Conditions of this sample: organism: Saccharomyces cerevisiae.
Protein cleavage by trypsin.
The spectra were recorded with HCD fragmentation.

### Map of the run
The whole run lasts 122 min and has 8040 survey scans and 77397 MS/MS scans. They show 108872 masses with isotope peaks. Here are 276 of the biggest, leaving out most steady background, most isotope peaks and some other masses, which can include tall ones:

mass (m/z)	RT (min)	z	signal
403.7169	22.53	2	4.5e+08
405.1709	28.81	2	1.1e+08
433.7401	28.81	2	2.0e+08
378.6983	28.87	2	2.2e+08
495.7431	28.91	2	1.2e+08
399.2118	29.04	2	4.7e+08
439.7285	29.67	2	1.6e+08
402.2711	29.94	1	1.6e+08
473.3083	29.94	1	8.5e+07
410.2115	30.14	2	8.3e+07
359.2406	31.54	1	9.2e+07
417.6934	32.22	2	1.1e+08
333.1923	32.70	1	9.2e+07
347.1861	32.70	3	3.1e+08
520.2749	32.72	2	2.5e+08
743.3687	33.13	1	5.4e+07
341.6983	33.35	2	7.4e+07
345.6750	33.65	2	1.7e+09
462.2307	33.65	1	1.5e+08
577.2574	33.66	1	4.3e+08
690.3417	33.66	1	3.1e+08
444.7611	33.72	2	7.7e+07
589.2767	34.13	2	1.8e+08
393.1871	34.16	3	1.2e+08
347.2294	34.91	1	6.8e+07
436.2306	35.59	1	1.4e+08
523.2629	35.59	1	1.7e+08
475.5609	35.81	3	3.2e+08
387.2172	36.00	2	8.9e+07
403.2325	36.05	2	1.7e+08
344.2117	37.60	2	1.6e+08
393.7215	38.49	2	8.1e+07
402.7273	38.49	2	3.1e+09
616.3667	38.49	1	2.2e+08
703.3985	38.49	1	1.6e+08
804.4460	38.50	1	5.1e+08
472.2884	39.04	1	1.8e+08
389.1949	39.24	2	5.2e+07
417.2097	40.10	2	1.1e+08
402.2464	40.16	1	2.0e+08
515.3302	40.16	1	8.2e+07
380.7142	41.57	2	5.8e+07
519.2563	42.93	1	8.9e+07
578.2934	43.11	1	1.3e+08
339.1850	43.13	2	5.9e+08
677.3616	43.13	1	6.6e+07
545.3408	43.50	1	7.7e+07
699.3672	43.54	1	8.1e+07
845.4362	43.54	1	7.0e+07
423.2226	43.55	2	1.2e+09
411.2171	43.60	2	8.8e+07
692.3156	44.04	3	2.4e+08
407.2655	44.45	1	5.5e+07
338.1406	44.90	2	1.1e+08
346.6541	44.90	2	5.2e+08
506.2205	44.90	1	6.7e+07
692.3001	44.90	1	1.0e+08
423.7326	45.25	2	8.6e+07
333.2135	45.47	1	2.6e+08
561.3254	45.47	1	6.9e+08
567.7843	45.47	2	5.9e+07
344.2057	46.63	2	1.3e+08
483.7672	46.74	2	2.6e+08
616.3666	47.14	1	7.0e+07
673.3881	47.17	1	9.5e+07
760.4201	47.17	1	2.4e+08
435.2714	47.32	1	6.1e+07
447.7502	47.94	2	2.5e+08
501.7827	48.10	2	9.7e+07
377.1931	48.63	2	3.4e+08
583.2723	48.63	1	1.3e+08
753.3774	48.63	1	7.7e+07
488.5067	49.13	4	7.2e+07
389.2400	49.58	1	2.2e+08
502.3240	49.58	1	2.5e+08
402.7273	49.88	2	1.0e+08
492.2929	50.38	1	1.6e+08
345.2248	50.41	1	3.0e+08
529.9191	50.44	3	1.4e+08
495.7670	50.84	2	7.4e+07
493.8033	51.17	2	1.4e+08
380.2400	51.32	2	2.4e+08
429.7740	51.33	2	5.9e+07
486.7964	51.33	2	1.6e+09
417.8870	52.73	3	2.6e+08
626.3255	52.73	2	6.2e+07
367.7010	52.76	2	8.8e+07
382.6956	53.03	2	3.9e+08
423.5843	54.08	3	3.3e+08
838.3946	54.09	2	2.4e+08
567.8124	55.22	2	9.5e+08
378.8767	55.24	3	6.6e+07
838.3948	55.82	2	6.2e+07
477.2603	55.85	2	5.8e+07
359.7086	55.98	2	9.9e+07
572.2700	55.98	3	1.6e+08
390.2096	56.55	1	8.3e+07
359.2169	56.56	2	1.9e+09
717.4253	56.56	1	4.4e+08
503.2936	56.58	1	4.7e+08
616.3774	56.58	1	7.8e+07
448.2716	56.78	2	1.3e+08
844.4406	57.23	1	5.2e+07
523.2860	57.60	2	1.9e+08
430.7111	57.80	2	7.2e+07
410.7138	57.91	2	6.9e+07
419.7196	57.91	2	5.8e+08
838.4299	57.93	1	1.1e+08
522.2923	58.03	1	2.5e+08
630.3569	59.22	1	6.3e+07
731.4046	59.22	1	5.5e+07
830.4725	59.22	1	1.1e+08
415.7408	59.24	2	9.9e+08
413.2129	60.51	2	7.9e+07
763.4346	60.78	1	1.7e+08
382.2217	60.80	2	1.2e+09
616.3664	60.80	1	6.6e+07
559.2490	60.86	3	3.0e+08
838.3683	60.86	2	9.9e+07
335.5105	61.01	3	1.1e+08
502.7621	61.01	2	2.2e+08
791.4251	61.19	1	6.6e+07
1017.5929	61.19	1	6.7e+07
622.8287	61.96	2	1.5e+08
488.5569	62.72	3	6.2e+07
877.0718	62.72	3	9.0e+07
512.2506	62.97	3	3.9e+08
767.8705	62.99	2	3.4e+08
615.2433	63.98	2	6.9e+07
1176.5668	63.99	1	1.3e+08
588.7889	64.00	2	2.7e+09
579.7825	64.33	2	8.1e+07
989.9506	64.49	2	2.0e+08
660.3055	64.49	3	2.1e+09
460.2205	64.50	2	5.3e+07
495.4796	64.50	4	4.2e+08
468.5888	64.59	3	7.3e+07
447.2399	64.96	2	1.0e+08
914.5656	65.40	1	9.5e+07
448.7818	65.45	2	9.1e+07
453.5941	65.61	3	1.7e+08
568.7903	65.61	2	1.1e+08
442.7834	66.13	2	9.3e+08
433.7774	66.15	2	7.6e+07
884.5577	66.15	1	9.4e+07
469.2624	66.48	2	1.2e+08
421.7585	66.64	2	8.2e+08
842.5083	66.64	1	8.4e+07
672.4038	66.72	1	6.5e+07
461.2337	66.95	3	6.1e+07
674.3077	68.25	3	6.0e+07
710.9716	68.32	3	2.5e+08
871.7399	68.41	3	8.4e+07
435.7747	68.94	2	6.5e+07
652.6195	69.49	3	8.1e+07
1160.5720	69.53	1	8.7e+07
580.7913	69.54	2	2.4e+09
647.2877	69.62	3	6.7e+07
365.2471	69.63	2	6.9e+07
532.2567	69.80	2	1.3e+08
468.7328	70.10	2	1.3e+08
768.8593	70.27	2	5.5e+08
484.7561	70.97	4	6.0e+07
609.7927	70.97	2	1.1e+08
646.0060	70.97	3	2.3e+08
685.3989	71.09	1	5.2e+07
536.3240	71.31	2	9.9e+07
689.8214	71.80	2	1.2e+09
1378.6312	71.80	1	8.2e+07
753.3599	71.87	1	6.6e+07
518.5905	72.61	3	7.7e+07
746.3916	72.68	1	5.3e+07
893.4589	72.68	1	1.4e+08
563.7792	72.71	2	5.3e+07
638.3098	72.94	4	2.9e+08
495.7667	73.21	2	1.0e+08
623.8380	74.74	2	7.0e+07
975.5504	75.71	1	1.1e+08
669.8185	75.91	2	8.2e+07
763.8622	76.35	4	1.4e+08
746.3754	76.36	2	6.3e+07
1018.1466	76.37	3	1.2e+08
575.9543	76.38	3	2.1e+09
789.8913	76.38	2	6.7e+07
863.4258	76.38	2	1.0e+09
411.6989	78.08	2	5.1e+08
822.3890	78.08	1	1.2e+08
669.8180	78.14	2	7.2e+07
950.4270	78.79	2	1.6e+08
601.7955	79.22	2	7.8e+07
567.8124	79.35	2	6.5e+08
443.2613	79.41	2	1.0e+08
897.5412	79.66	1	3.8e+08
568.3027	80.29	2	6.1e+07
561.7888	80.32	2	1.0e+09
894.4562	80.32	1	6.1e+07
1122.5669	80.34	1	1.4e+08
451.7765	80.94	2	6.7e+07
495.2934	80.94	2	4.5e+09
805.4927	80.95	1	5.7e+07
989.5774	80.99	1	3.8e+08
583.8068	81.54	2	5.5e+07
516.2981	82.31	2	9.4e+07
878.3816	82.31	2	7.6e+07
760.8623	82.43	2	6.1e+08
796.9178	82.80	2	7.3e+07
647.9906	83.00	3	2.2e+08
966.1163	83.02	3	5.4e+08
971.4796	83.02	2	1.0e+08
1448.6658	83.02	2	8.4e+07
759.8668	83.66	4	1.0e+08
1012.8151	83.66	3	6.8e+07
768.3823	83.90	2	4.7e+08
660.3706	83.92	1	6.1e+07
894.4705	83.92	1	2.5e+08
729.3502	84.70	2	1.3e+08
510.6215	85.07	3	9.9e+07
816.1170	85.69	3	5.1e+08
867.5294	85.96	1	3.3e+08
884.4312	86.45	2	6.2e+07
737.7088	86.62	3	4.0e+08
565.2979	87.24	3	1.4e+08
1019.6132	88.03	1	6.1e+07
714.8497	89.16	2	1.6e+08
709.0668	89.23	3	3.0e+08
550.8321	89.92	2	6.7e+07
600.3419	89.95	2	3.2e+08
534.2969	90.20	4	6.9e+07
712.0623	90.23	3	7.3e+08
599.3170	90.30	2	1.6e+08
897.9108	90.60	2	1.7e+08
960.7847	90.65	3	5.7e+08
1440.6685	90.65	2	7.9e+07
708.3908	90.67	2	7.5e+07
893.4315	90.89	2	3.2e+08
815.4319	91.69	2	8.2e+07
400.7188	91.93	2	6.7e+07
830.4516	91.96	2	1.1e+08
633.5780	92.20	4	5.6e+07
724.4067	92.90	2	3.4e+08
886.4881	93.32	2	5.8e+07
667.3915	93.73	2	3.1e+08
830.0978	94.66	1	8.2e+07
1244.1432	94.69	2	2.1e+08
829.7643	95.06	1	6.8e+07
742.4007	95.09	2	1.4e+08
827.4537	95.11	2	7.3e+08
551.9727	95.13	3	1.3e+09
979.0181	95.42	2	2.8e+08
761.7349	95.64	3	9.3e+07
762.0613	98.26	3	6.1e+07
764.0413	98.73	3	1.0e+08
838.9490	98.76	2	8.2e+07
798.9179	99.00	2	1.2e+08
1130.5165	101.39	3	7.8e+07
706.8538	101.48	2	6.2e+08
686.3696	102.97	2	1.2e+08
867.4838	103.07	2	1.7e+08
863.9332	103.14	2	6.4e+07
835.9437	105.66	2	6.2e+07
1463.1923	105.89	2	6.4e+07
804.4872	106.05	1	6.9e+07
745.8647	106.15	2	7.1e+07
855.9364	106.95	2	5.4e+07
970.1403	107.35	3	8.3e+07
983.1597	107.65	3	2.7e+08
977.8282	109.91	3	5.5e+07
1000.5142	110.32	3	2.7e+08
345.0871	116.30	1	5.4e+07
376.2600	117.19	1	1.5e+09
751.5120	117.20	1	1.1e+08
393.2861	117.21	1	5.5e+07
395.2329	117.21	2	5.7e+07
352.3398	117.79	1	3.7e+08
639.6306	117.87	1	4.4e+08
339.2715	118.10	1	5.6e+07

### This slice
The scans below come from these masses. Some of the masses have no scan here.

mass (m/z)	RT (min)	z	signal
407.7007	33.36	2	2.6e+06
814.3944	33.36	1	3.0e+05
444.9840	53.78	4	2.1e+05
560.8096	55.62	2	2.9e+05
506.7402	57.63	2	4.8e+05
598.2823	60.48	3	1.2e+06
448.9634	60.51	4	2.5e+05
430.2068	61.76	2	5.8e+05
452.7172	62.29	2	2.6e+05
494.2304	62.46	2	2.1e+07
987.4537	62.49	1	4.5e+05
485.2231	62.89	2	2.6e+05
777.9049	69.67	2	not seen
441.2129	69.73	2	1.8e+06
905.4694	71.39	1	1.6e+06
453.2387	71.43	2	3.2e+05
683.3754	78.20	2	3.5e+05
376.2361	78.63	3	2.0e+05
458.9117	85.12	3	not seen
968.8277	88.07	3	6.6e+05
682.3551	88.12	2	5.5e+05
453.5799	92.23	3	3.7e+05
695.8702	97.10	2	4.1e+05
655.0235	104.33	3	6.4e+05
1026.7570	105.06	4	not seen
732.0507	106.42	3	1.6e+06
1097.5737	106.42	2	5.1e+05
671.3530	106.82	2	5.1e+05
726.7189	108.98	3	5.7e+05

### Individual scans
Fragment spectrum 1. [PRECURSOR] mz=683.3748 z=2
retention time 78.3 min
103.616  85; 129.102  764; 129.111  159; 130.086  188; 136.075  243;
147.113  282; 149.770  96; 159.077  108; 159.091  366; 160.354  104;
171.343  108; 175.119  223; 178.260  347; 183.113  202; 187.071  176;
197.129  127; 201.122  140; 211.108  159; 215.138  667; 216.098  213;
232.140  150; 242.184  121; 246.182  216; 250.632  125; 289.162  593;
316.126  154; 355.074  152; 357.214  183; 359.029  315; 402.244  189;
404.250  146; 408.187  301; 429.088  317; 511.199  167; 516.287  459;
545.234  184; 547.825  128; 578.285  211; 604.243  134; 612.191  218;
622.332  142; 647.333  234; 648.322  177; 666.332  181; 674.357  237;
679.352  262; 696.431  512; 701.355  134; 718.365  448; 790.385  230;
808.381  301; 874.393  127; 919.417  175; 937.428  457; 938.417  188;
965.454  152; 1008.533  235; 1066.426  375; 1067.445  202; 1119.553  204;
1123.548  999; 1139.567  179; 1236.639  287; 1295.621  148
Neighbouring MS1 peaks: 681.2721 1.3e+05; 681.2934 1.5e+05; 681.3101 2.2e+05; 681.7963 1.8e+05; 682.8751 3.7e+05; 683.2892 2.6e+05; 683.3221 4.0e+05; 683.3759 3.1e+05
Rank 1: KIDSQEFLSAVK selected as M+1, probability 0.99
Fragment ions:
129.102: y1-H2O
130.086: y1-NH3
147.113: y1
242.184: b2
246.182: y2
357.214: b3
404.250: y4
674.357: precursor-NH3++
701.355: b6
1008.533: y9
1119.553: b10
1123.548: y10
1236.639: y11

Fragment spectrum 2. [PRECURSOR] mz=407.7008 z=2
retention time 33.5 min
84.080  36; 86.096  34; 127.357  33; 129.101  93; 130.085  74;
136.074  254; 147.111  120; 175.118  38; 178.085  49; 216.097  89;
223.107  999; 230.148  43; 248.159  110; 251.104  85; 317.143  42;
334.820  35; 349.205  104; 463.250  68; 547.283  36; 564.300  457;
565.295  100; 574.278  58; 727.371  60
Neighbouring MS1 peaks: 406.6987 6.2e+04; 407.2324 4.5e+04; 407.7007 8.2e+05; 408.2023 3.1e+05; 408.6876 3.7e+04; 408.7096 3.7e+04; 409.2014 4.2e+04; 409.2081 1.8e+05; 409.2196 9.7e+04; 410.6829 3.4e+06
Rank 1: SYTNTTK, probability 0.99
Fragment ions:
84.080: immonium K-NH3
129.101: y1-H2O
130.085: y1-NH3
136.074: immonium Y
147.111: y1
216.097: TN internal
223.107: a2
230.148: y2-H2O
248.159: y2
251.104: b2
317.143: TNT internal
349.205: y3
463.250: y4
547.283: y5-NH3
564.300: y5
727.371: y6

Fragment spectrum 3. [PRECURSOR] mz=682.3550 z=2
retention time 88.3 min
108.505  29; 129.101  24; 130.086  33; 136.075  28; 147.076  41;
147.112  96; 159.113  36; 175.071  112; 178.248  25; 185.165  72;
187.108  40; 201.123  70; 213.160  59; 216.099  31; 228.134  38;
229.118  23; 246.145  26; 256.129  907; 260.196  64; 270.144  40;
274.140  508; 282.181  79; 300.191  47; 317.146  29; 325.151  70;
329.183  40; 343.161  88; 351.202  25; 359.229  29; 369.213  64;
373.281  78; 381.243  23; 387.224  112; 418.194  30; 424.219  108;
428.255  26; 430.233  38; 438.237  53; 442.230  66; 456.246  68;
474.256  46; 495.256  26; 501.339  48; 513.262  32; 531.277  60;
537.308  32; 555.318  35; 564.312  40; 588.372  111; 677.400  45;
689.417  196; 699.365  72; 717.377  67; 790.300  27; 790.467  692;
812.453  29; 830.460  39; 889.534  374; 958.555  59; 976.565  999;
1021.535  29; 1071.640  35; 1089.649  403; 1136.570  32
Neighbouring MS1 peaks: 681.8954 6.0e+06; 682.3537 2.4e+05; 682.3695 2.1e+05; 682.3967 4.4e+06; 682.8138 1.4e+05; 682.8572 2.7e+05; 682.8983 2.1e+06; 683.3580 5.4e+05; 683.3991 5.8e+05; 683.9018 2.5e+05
Rank 1: LNDGC[+71.0371]IIGFNVK, probability 0.90
Fragment ions:
129.101: y1-H2O
130.086: y1-NH3
147.112: y1
228.134: b2
325.151: b3-H2O
343.161: b3
387.224: y7-NH3++
474.256: y8-NH3++
564.312: y5
677.400: y6
790.467: y7
1021.535: y9
1136.570: y10
Probably co-isolated: SSVLSVTTSQLIK (2+), giving b2 175.071, y2 260.196, b3 274.140, y3 373.281, y4 501.339, y5 588.372, y6 689.417, y8 889.534, y9 976.565, y10 1089.649

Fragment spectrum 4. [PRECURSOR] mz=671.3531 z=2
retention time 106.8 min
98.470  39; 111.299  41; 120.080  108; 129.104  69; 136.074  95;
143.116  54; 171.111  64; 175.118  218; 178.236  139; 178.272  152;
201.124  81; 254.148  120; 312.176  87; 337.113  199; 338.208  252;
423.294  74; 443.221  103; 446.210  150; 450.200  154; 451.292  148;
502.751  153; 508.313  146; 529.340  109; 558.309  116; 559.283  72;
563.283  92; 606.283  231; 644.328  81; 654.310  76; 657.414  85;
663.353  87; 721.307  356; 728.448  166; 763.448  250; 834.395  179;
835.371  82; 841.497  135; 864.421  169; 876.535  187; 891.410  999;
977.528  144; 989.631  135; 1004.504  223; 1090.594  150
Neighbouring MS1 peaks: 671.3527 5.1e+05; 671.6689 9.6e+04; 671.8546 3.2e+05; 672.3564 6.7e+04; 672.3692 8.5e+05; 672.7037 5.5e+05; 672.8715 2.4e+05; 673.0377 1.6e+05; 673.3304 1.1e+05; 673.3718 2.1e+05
Rank 1: (-17.03)-QLLLGLDYMHR, probability 0.99
Fragment ions:
136.074: immonium Y
171.111: LG internal
175.118: y1
312.176: y2
338.208: b3
423.294: a4
443.221: y3
446.210: y7++
451.292: b4
502.751: y8++
508.313: b5
606.283: y4
721.307: y5
834.395: y6
891.410: y7
1004.504: y8

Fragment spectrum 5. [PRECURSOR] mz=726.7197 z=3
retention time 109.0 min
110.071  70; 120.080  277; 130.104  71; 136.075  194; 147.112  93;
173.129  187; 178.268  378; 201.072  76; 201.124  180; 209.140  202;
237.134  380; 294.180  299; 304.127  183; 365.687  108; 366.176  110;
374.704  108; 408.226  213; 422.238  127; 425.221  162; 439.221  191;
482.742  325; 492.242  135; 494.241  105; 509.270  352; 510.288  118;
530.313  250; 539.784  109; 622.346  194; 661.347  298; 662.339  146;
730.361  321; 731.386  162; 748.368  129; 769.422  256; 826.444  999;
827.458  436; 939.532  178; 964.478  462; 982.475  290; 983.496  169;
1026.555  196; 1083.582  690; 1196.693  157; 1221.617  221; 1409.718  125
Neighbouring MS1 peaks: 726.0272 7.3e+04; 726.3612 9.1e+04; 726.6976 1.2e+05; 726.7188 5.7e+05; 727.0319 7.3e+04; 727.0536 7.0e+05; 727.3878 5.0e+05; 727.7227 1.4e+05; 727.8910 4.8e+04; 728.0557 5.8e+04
Rank 1: HVPPVMSFSLGSLGFLTNFK, probability 0.99
Fragment ions:
110.071: immonium H
120.080: immonium F
147.112: y1
173.129: SL-CO internal
201.124: SL internal
209.140: a2
237.134: b2
294.180: y2
365.687: b7-H2O++
408.226: y3
425.221: PPVM internal
439.221: b8-H2O++
482.742: b9-H2O++
492.242: y4-NH3
509.270: y4
530.313: b5
622.346: y5
661.347: b6
730.361: b7-H2O
748.368: b7
769.422: y6
826.444: y7
939.532: y8
964.478: b9-H2O
982.475: b9
1026.555: y9
1083.582: y10
1221.617: b12-H2O
1409.718: b14

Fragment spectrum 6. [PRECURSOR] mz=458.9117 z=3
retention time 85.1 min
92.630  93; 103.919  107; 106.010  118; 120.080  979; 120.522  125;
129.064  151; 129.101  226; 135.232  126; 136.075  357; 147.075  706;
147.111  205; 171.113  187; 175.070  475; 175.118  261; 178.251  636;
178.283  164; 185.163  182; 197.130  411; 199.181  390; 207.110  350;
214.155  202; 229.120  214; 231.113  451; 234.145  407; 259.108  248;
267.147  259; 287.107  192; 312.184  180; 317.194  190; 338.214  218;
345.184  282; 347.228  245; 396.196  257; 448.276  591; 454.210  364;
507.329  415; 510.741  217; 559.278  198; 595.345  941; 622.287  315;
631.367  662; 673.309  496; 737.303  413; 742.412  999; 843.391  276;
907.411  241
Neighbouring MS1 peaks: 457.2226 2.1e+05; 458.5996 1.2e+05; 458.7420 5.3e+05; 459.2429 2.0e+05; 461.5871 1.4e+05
Rank 1: QLLLGLDYM(+15.99)HR, probability 0.99
Fragment ions:
136.075: immonium Y
175.118: y1
214.155: a2
312.184: y2
338.214: b3-NH3
454.210: y7++
507.329: b5-H2O
510.741: y8++
622.287: y4
673.309: y5-CH4SO
737.303: y5
907.411: y7
Probably co-isolated: SSFFTLSK (2+), giving y1 147.111, b2 175.070, y2 234.145, y3 347.228, y4 448.276, y5 595.345, y6 742.412

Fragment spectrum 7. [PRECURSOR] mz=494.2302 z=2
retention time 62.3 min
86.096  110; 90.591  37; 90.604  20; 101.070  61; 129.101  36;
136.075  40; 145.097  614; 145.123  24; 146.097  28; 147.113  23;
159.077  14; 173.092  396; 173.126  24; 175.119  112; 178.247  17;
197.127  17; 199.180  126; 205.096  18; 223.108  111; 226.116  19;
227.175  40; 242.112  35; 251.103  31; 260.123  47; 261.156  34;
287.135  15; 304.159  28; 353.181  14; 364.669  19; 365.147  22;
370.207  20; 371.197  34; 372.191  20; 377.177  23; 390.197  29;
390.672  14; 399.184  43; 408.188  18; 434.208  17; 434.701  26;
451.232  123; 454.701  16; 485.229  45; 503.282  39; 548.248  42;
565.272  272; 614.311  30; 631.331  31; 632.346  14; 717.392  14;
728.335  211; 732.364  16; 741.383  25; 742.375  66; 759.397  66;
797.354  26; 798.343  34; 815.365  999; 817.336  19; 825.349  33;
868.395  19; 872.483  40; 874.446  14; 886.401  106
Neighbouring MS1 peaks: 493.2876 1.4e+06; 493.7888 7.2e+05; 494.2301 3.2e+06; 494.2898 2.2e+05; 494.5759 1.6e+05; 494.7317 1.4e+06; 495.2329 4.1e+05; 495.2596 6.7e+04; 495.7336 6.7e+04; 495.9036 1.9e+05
Rank 1: TASYNFER, probability 0.99
Fragment ions:
136.075: immonium Y
145.097: a2
159.077: AS internal
173.092: b2
175.119: y1
223.108: SY-CO internal
242.112: b3-H2O
251.103: SY internal
260.123: b3
287.135: y2-NH3
304.159: y2
364.669: y5++
365.147: SYN internal
399.184: y6-H2O++
408.188: y6++
434.208: y3-NH3
434.701: y7-H2O++
451.232: y3
485.229: precursor-H2O++
548.248: y4-NH3
565.272: y4
728.335: y5
797.354: y6-H2O
798.343: y6-NH3
815.365: y6
868.395: y7-H2O
886.401: y7

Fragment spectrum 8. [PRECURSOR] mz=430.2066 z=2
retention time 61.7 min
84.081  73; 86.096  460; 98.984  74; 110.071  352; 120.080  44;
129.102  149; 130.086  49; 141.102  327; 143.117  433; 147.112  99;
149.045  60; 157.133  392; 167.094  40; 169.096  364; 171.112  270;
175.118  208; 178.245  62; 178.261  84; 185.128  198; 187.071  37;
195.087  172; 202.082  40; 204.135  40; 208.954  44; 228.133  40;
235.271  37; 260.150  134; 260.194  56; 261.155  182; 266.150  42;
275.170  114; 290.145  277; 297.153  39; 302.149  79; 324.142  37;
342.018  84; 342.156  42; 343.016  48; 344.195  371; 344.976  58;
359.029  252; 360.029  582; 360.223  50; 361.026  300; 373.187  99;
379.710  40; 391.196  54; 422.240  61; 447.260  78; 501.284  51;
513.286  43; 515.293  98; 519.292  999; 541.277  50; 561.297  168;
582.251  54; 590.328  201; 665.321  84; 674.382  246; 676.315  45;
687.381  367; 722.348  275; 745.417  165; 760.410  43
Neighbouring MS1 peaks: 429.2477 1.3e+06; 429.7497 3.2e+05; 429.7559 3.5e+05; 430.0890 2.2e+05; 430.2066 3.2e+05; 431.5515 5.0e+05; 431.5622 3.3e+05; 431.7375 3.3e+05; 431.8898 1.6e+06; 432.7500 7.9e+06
Rank 1: HGFLDDR, probability 0.45
Fragment ions:
86.096: immonium L/I
110.071: immonium H
120.080: immonium F
167.094: a2
175.118: y1
195.087: b2
290.145: y2
324.142: b3-H2O
342.156: b3
665.321: y5
722.348: y6

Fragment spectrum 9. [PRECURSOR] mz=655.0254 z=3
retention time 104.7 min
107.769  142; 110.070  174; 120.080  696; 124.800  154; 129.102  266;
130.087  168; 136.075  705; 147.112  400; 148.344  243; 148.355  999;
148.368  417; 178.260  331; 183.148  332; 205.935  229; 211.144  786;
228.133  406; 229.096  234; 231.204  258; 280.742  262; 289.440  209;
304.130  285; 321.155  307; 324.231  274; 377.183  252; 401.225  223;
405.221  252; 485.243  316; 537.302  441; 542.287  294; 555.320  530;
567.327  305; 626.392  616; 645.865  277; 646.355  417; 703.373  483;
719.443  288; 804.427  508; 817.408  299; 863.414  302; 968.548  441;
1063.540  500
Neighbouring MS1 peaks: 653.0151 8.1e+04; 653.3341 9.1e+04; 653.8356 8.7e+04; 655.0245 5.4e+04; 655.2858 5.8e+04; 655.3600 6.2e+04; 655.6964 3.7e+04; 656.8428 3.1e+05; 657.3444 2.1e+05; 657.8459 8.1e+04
Rank 1: none found

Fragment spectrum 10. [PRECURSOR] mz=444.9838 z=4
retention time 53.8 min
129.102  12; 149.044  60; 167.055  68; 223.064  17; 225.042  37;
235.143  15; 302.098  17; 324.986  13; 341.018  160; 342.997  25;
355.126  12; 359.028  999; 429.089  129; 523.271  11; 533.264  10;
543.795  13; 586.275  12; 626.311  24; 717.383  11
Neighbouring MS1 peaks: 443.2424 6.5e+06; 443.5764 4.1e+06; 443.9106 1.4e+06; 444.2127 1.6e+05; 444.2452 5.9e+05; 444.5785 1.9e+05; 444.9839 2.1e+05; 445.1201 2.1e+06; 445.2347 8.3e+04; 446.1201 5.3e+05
Rank 1: GTAAFKDPHHVEIAQR, probability 0.60
Fragment ions:
543.795: y9++

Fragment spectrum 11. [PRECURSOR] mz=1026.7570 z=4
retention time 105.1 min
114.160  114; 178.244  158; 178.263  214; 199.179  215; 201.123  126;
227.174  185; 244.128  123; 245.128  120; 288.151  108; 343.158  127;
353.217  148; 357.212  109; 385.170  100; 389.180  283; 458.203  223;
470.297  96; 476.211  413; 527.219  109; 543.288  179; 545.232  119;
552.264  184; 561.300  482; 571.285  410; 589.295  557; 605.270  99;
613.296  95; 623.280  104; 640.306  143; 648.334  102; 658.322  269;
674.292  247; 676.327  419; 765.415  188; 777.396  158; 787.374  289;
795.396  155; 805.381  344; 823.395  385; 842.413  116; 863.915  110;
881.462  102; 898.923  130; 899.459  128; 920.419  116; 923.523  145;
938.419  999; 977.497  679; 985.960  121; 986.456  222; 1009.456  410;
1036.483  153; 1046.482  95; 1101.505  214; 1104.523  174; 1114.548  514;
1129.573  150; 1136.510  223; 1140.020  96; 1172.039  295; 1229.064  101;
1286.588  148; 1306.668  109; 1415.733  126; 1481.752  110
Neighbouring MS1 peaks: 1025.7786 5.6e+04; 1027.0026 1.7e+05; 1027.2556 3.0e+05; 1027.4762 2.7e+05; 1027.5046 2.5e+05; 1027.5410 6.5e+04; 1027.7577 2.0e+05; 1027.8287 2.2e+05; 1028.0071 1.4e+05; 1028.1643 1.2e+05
Rank 1: IISGVYSGVTTVELDNLAAETC[+71.0371]AYM[+15.9949]TTVHPDYATLAAR, probability 0.90
Fragment ions:
199.179: a2
227.174: b2
244.128: SGV internal
343.158: LDN internal
353.217: b4-H2O
357.212: ISGV internal
470.297: b5
765.415: y7
777.396: b8
898.923: y16++
977.497: y9
985.960: y17++
986.456: y17++ isotope
1009.456: y27+++
1036.483: y18++
1114.548: y10
1136.510: y20++
1172.039: y21++
1306.668: b13
1415.733: y13

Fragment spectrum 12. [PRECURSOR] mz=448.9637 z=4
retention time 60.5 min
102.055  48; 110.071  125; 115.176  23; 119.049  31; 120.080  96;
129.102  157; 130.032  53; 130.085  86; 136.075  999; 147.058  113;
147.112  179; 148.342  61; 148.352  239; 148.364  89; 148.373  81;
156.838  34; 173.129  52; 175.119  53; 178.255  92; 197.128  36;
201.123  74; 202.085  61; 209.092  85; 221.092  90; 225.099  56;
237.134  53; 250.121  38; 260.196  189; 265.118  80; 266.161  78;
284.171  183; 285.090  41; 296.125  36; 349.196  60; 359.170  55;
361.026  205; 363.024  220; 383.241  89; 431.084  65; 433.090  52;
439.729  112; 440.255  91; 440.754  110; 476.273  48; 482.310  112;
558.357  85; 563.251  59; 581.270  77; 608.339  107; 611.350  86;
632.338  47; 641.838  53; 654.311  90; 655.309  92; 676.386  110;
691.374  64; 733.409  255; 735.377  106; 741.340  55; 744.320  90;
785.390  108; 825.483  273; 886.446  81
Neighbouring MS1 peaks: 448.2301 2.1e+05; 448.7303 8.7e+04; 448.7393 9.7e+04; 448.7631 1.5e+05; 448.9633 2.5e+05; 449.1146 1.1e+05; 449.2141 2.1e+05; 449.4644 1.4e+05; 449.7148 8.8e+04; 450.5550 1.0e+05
Rank 1: YESHNLYTC[+71.0371]EVVHK, probability 0.90
Fragment ions:
102.055: immonium E
110.071: immonium H
129.102: y1-H2O
130.085: y1-NH3
136.075: immonium Y
147.112: y1
265.118: a2
266.161: y2-H2O
284.171: y2
383.241: y3
482.310: y4
611.350: y5
744.320: b6
785.390: y6
886.446: y7

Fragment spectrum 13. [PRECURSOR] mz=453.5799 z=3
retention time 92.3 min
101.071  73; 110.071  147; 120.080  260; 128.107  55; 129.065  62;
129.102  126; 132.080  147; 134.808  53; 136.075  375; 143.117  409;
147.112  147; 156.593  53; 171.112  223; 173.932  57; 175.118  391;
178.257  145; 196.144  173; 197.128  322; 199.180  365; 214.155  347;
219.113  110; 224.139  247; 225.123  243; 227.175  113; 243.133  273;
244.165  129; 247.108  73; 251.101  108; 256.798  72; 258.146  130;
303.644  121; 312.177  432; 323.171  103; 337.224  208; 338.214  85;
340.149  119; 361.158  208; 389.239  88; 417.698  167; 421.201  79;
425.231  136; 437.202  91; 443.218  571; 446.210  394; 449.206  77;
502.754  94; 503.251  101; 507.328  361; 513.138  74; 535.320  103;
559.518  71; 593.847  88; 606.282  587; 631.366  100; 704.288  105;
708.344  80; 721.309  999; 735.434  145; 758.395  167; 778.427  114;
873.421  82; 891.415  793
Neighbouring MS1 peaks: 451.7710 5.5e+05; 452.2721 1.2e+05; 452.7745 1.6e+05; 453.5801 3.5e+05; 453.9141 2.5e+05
Relative to scan 6, the neutral mass is about 16.00 Da lighter. Recurring here: scan 6's y1 and y2. Shifted by that mass, divided by the ion's charge: scan 6's y4 to 606.282, y5 to 721.309, y7 to 891.415, y7++ to 446.210, y8++ to 502.754.
Rank 1: QLLLGLDYMHR, probability 0.99
Fragment ions:
101.071: a1
110.071: immonium H
136.075: immonium Y
143.117: LG-CO internal
156.593: y2++
171.112: LG internal
175.118: y1
199.180: LL-CO internal
214.155: a2
224.139: b2-H2O
225.123: b2-NH3
227.175: LL internal
303.644: y4++
312.177: y2
337.224: b3-H2O
361.158: y5++
417.698: y6++
437.202: y7-H2O++
443.218: y3
446.210: y7++
449.206: GLDY internal
502.754: y8++
503.251: y8++ isotope
507.328: b5-H2O
606.282: y4
704.288: y5-NH3
721.309: y5
735.434: b7-H2O
891.415: y7

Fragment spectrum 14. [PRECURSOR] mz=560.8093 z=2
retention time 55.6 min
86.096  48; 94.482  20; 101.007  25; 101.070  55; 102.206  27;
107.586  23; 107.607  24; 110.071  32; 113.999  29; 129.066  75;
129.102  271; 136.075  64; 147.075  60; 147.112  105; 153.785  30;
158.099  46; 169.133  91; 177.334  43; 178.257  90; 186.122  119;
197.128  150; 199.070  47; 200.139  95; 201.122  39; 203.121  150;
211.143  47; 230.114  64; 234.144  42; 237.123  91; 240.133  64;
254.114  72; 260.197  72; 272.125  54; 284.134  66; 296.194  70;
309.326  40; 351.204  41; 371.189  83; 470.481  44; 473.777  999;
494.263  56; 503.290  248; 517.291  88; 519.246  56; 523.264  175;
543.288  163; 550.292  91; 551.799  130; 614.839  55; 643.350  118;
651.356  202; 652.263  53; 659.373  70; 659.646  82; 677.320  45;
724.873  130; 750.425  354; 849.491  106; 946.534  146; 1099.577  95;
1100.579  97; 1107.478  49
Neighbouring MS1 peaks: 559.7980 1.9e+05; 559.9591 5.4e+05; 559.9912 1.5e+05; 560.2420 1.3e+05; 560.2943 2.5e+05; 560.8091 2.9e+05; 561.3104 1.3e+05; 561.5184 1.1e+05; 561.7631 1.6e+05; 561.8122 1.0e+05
Rank 1: SSPVVKSFNR, probability 0.99
Fragment ions:
147.075: a2
254.114: b3-H2O
272.125: b3
296.194: PVV internal
371.189: b4
473.777: y8++
517.291: y9++
523.264: y4
551.799: precursor-H2O++
651.356: y5
750.425: y6
849.491: y7
946.534: y8

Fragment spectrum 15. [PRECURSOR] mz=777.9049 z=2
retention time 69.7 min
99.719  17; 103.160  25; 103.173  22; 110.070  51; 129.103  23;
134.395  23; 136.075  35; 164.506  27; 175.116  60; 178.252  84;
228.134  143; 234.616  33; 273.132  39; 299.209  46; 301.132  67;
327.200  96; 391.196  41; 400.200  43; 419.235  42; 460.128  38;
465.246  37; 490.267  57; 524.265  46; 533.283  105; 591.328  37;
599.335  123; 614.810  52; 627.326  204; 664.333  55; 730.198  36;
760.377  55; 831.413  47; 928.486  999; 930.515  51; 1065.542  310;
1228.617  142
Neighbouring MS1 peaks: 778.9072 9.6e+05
Rank 1: AGVVYHPSNNELVR, probability 0.90
Fragment ions:
110.070: immonium H
136.075: immonium Y
175.116: y1
228.134: b3
299.209: a4
301.132: YH internal
327.200: b4
400.200: VYH internal
490.267: b5
524.265: y9-H2O++
533.283: y9++
599.335: a6
614.810: y10++
627.326: b6
664.333: y11++
928.486: y8
1065.542: y9
1228.617: y10

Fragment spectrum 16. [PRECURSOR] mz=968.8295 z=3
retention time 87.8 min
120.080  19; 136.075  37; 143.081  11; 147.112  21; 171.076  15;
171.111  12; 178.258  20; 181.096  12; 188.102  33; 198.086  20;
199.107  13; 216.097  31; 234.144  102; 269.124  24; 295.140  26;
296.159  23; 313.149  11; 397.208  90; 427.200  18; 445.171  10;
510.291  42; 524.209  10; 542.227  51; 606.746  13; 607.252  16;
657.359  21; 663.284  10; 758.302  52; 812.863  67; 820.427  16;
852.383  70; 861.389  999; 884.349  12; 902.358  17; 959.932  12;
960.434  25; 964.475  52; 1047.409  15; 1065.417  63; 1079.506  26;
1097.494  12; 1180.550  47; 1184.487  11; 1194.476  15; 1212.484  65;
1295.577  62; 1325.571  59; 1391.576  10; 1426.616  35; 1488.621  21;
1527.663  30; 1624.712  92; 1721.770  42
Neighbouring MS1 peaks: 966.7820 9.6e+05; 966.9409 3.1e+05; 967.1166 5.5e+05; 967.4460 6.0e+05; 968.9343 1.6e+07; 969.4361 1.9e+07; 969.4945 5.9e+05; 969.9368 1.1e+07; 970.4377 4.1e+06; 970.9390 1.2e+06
Rank 1: no confident match
Seems to contain ions of: NTPPTMDTDGSYFLYSK (2+), giving y1 147.112, b2 216.097, y2 234.144, b3 313.149, y3 397.208, y4 510.291, y5 657.359, y6 820.427, y8 964.475, y9 1079.506, y10 1180.550, y11 1295.577, y12 1426.616, y13 1527.663, y14 1624.712, y15 1721.770

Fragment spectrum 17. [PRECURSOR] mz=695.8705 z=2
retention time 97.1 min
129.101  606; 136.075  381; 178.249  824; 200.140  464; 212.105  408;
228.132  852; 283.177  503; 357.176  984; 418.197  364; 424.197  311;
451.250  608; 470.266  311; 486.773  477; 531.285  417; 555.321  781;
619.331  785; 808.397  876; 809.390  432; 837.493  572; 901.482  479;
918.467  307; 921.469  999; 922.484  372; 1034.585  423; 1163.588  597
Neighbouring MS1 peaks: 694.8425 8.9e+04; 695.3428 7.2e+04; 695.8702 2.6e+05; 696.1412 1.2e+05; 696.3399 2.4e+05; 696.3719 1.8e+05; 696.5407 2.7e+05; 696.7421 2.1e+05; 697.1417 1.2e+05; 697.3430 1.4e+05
Rank 1: LNEILNYLQDR, probability 0.99
Fragment ions:
136.075: immonium Y
200.140: a2
228.132: b2
357.176: b3
418.197: y3
470.266: b4
531.285: y4
808.397: y6
921.469: y7
1163.588: y9

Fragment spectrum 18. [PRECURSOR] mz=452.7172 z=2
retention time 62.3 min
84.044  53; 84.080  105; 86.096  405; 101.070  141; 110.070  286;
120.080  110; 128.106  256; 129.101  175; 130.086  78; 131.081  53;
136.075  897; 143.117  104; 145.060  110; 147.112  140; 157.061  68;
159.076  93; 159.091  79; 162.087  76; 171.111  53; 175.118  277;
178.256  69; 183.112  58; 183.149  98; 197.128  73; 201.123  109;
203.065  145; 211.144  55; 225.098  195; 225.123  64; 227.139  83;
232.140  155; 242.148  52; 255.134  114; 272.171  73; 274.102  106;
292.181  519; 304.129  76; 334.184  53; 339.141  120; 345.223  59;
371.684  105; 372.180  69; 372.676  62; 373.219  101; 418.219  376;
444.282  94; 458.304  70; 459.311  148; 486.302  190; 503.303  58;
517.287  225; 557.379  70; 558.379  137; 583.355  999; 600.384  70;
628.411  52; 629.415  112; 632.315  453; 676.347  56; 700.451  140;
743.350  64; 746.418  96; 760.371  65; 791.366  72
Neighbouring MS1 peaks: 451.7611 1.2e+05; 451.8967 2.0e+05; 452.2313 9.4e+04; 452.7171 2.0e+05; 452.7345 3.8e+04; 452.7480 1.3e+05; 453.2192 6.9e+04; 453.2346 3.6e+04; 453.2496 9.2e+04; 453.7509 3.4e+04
Rank 1: SGQDVWGR, probability 0.99
Fragment ions:
84.044: immonium Q-NH3
101.070: immonium Q
145.060: b2
159.091: immonium W
175.118: y1
232.140: y2
371.684: y6-H2O++
418.219: y3
517.287: y4
632.315: y5
743.350: y6-NH3
760.371: y6
Probably co-isolated: SDAAVIAVR (2+), giving b2 203.065, b3 274.102, y3 345.223, y4 458.304, y5 557.379, y6 628.411

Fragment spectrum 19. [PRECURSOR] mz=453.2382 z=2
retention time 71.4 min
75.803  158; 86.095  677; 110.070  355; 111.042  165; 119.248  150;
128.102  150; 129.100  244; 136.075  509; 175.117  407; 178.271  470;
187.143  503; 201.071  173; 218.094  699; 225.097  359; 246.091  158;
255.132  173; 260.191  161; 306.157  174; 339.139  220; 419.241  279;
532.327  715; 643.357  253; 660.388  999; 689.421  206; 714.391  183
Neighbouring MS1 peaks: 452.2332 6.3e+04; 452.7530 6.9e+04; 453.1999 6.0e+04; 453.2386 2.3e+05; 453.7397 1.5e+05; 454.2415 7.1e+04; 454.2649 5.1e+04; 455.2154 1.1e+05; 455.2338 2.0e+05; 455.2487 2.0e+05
Rank 1: AC[+71.0371]QLIMR, probability 0.90
Fragment ions:
86.095: immonium L/I
175.117: y1
218.094: a2
246.091: b2
306.157: y2
419.241: y3
532.327: y4
643.357: y5-NH3
660.388: y5

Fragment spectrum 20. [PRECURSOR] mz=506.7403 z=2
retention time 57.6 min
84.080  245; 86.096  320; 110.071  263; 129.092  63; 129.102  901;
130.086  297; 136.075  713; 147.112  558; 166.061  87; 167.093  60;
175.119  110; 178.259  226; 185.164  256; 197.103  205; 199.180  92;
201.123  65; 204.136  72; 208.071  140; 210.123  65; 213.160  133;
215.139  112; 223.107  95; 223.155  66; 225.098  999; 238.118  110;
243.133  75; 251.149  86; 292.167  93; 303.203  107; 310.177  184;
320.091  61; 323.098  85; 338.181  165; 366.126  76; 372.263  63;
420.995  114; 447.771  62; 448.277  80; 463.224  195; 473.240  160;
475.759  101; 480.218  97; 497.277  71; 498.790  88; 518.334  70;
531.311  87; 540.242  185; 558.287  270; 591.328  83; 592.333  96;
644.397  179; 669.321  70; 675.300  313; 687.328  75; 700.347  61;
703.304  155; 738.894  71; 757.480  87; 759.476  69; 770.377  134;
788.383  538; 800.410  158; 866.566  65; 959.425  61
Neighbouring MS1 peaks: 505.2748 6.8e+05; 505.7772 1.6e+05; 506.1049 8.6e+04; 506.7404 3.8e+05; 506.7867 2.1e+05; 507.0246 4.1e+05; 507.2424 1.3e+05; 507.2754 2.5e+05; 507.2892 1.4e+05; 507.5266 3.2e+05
Rank 1: SHLSDYYK, probability 0.99
Fragment ions:
84.080: immonium K-NH3
86.096: immonium L/I
110.071: immonium H
129.102: y1-H2O
130.086: y1-NH3
136.075: immonium Y
147.112: y1
197.103: a2
201.123: LS internal
223.155: HL-CO internal
225.098: b2
251.149: HL internal
292.167: y2-H2O
310.177: y2
338.181: b3
463.224: y7++
473.240: y3
540.242: b5
675.300: y5
703.304: b6
770.377: y6-H2O
788.383: y6

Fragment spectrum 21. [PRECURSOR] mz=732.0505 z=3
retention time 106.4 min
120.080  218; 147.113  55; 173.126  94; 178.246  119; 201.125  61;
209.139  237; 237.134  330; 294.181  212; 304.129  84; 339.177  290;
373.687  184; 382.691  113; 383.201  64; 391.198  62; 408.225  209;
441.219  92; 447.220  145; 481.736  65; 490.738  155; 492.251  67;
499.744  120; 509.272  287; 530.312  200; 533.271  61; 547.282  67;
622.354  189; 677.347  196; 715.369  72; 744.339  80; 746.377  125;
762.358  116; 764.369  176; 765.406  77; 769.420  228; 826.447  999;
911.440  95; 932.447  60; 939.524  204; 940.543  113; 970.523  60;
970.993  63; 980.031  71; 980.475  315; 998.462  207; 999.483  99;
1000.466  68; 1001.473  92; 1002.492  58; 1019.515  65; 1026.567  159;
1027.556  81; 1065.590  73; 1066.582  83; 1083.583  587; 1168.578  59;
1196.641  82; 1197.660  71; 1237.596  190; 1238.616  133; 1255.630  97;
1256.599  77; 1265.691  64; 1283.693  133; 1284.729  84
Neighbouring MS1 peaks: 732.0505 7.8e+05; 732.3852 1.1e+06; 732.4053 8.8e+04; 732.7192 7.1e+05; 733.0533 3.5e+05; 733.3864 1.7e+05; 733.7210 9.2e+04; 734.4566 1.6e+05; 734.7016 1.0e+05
Against scan 5, this peptide measures about 15.99 Da heavier. The peaks in common include that scan's y3, y4, y5, y6, y7, y8, y9 and y10. Shifted by that mass: scan 5's b6 to 677.347, b7 to 764.369, b9 to 998.462.
Rank 1: HVPPVM(+15.99)SFSLGSLGFLTNFK, probability 0.99
Fragment ions:
120.080: immonium F
147.113: y1
209.139: a2
237.134: b2
294.181: y2
339.177: b6++
373.687: b7-H2O++
382.691: b7++
391.198: y3-NH3
408.225: y3
441.219: PPVM(+15.99) internal
447.220: b8-H2O++
490.738: b9-H2O++
492.251: y4-NH3
499.744: b9++
509.272: y4
530.312: b5
547.282: b10-H2O++
622.354: y5
677.347: b6
746.377: b7-H2O
764.369: b7
769.420: y6
826.447: y7
911.440: b8
939.524: y8
970.993: y18-NH3++
980.475: b9-H2O
998.462: b9
1026.567: y9
1065.590: y10-H2O
1083.583: y10
1168.578: b11
1237.596: b12-H2O
1255.630: b12
1265.691: y12-H2O
1283.693: y12

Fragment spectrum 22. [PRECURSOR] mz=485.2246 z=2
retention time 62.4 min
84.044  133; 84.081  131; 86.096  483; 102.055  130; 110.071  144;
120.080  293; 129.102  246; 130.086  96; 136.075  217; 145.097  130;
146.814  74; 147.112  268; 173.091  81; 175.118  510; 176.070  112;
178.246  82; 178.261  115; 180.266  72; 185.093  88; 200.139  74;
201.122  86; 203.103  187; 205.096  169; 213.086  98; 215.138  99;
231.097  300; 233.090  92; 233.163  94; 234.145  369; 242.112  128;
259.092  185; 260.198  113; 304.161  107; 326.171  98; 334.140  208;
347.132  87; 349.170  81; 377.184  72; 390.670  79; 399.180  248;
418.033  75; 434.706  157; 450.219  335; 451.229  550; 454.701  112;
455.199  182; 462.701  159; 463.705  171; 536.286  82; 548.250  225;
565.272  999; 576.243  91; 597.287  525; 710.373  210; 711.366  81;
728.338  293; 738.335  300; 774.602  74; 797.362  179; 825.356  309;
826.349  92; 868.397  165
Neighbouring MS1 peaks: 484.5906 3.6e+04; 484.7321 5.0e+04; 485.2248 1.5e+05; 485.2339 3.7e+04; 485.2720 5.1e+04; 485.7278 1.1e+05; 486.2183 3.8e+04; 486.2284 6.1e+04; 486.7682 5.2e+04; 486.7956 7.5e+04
Relative to scan 7, the neutral mass is about 18.01 Da lighter. The peaks in common include scan 7's b2, y1, y2, y3, y4 and y5. Moved by the same mass, divided by the ion's charge: scan 7's b3 to 242.112, y6 to 797.362, y6++ to 399.180, y7 to 868.397.
Rank 1: TAS(-18.01)YNFER, probability 0.90
Fragment ions:
84.044: immonium E-H2O
102.055: immonium E
120.080: immonium F
136.075: immonium Y
145.097: a2
173.091: b2
175.118: y1
242.112: b3
304.161: y2
347.132: S(-18.01)YN internal
390.670: y6-NH3++
399.180: y6++
434.706: y7++
451.229: y3
548.250: y4-NH3
565.272: y4
728.338: y5
797.362: y6
868.397: y7

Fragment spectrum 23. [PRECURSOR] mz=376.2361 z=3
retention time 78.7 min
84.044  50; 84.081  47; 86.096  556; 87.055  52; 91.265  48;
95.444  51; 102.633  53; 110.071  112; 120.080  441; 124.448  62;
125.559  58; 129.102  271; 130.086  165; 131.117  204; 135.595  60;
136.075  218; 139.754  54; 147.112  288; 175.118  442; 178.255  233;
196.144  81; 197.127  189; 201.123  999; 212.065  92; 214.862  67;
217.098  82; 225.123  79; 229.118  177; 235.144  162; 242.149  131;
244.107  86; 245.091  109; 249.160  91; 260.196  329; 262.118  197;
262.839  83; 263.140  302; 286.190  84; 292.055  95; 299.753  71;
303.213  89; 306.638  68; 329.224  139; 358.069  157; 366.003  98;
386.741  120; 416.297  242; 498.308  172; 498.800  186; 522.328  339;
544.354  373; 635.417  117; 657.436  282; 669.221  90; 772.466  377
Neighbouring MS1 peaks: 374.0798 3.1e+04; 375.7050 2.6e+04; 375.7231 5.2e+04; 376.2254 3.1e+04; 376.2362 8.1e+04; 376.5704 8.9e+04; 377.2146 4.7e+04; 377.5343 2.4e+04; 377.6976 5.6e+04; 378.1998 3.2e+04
Rank 1: LQLDLQLKR, probability 0.99
Fragment ions:
84.044: immonium Q-NH3
84.081: immonium K-NH3
86.096: immonium L/I
175.118: y1
225.123: b2-NH3
242.149: b2
286.190: y2-NH3
303.213: y2
329.224: y5++
386.741: y6++
416.297: y3
498.308: y8-H2O++
498.800: y8-NH3++
544.354: y4
657.436: y5
772.466: y6

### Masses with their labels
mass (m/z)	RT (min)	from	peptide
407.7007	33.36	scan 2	SYTNTTK
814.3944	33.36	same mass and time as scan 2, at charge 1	SYTNTTK
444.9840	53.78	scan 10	GTAAFKDPHHVEIAQR (uncertain)
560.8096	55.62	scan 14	SSPVVKSFNR
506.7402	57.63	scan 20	SHLSDYYK
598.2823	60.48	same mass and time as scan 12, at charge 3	YESHNLYTC[+71.0371]EVVHK
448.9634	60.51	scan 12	YESHNLYTC[+71.0371]EVVHK
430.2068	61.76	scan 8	HGFLDDR (only a guess)
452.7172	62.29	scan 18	SGQDVWGR
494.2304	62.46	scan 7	TASYNFER
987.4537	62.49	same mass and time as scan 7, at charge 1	TASYNFER
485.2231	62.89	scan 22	TAS(-18.01)YNFER
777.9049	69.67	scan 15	AGVVYHPSNNELVR
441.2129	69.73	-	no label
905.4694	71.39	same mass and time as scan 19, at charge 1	AC[+71.0371]QLIMR
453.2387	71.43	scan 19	AC[+71.0371]QLIMR
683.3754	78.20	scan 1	KIDSQEFLSAVK selected as M+1
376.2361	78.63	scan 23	LQLDLQLKR
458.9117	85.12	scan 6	QLLLGLDYM(+15.99)HR
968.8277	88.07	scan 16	no label
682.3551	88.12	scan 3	LNDGC[+71.0371]IIGFNVK
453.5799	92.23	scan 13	QLLLGLDYMHR
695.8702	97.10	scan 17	LNEILNYLQDR
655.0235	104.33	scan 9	no label
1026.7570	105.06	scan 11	IISGVYSGVTTVELDNLAAETC[+71.0371]AYM[+15.9949]TTVHPDYATLAAR
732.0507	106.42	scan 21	HVPPVM(+15.99)SFSLGSLGFLTNFK
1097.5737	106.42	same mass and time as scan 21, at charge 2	HVPPVM(+15.99)SFSLGSLGFLTNFK
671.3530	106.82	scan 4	(-17.03)-QLLLGLDYMHR
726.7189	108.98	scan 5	HVPPVMSFSLGSLGFLTNFK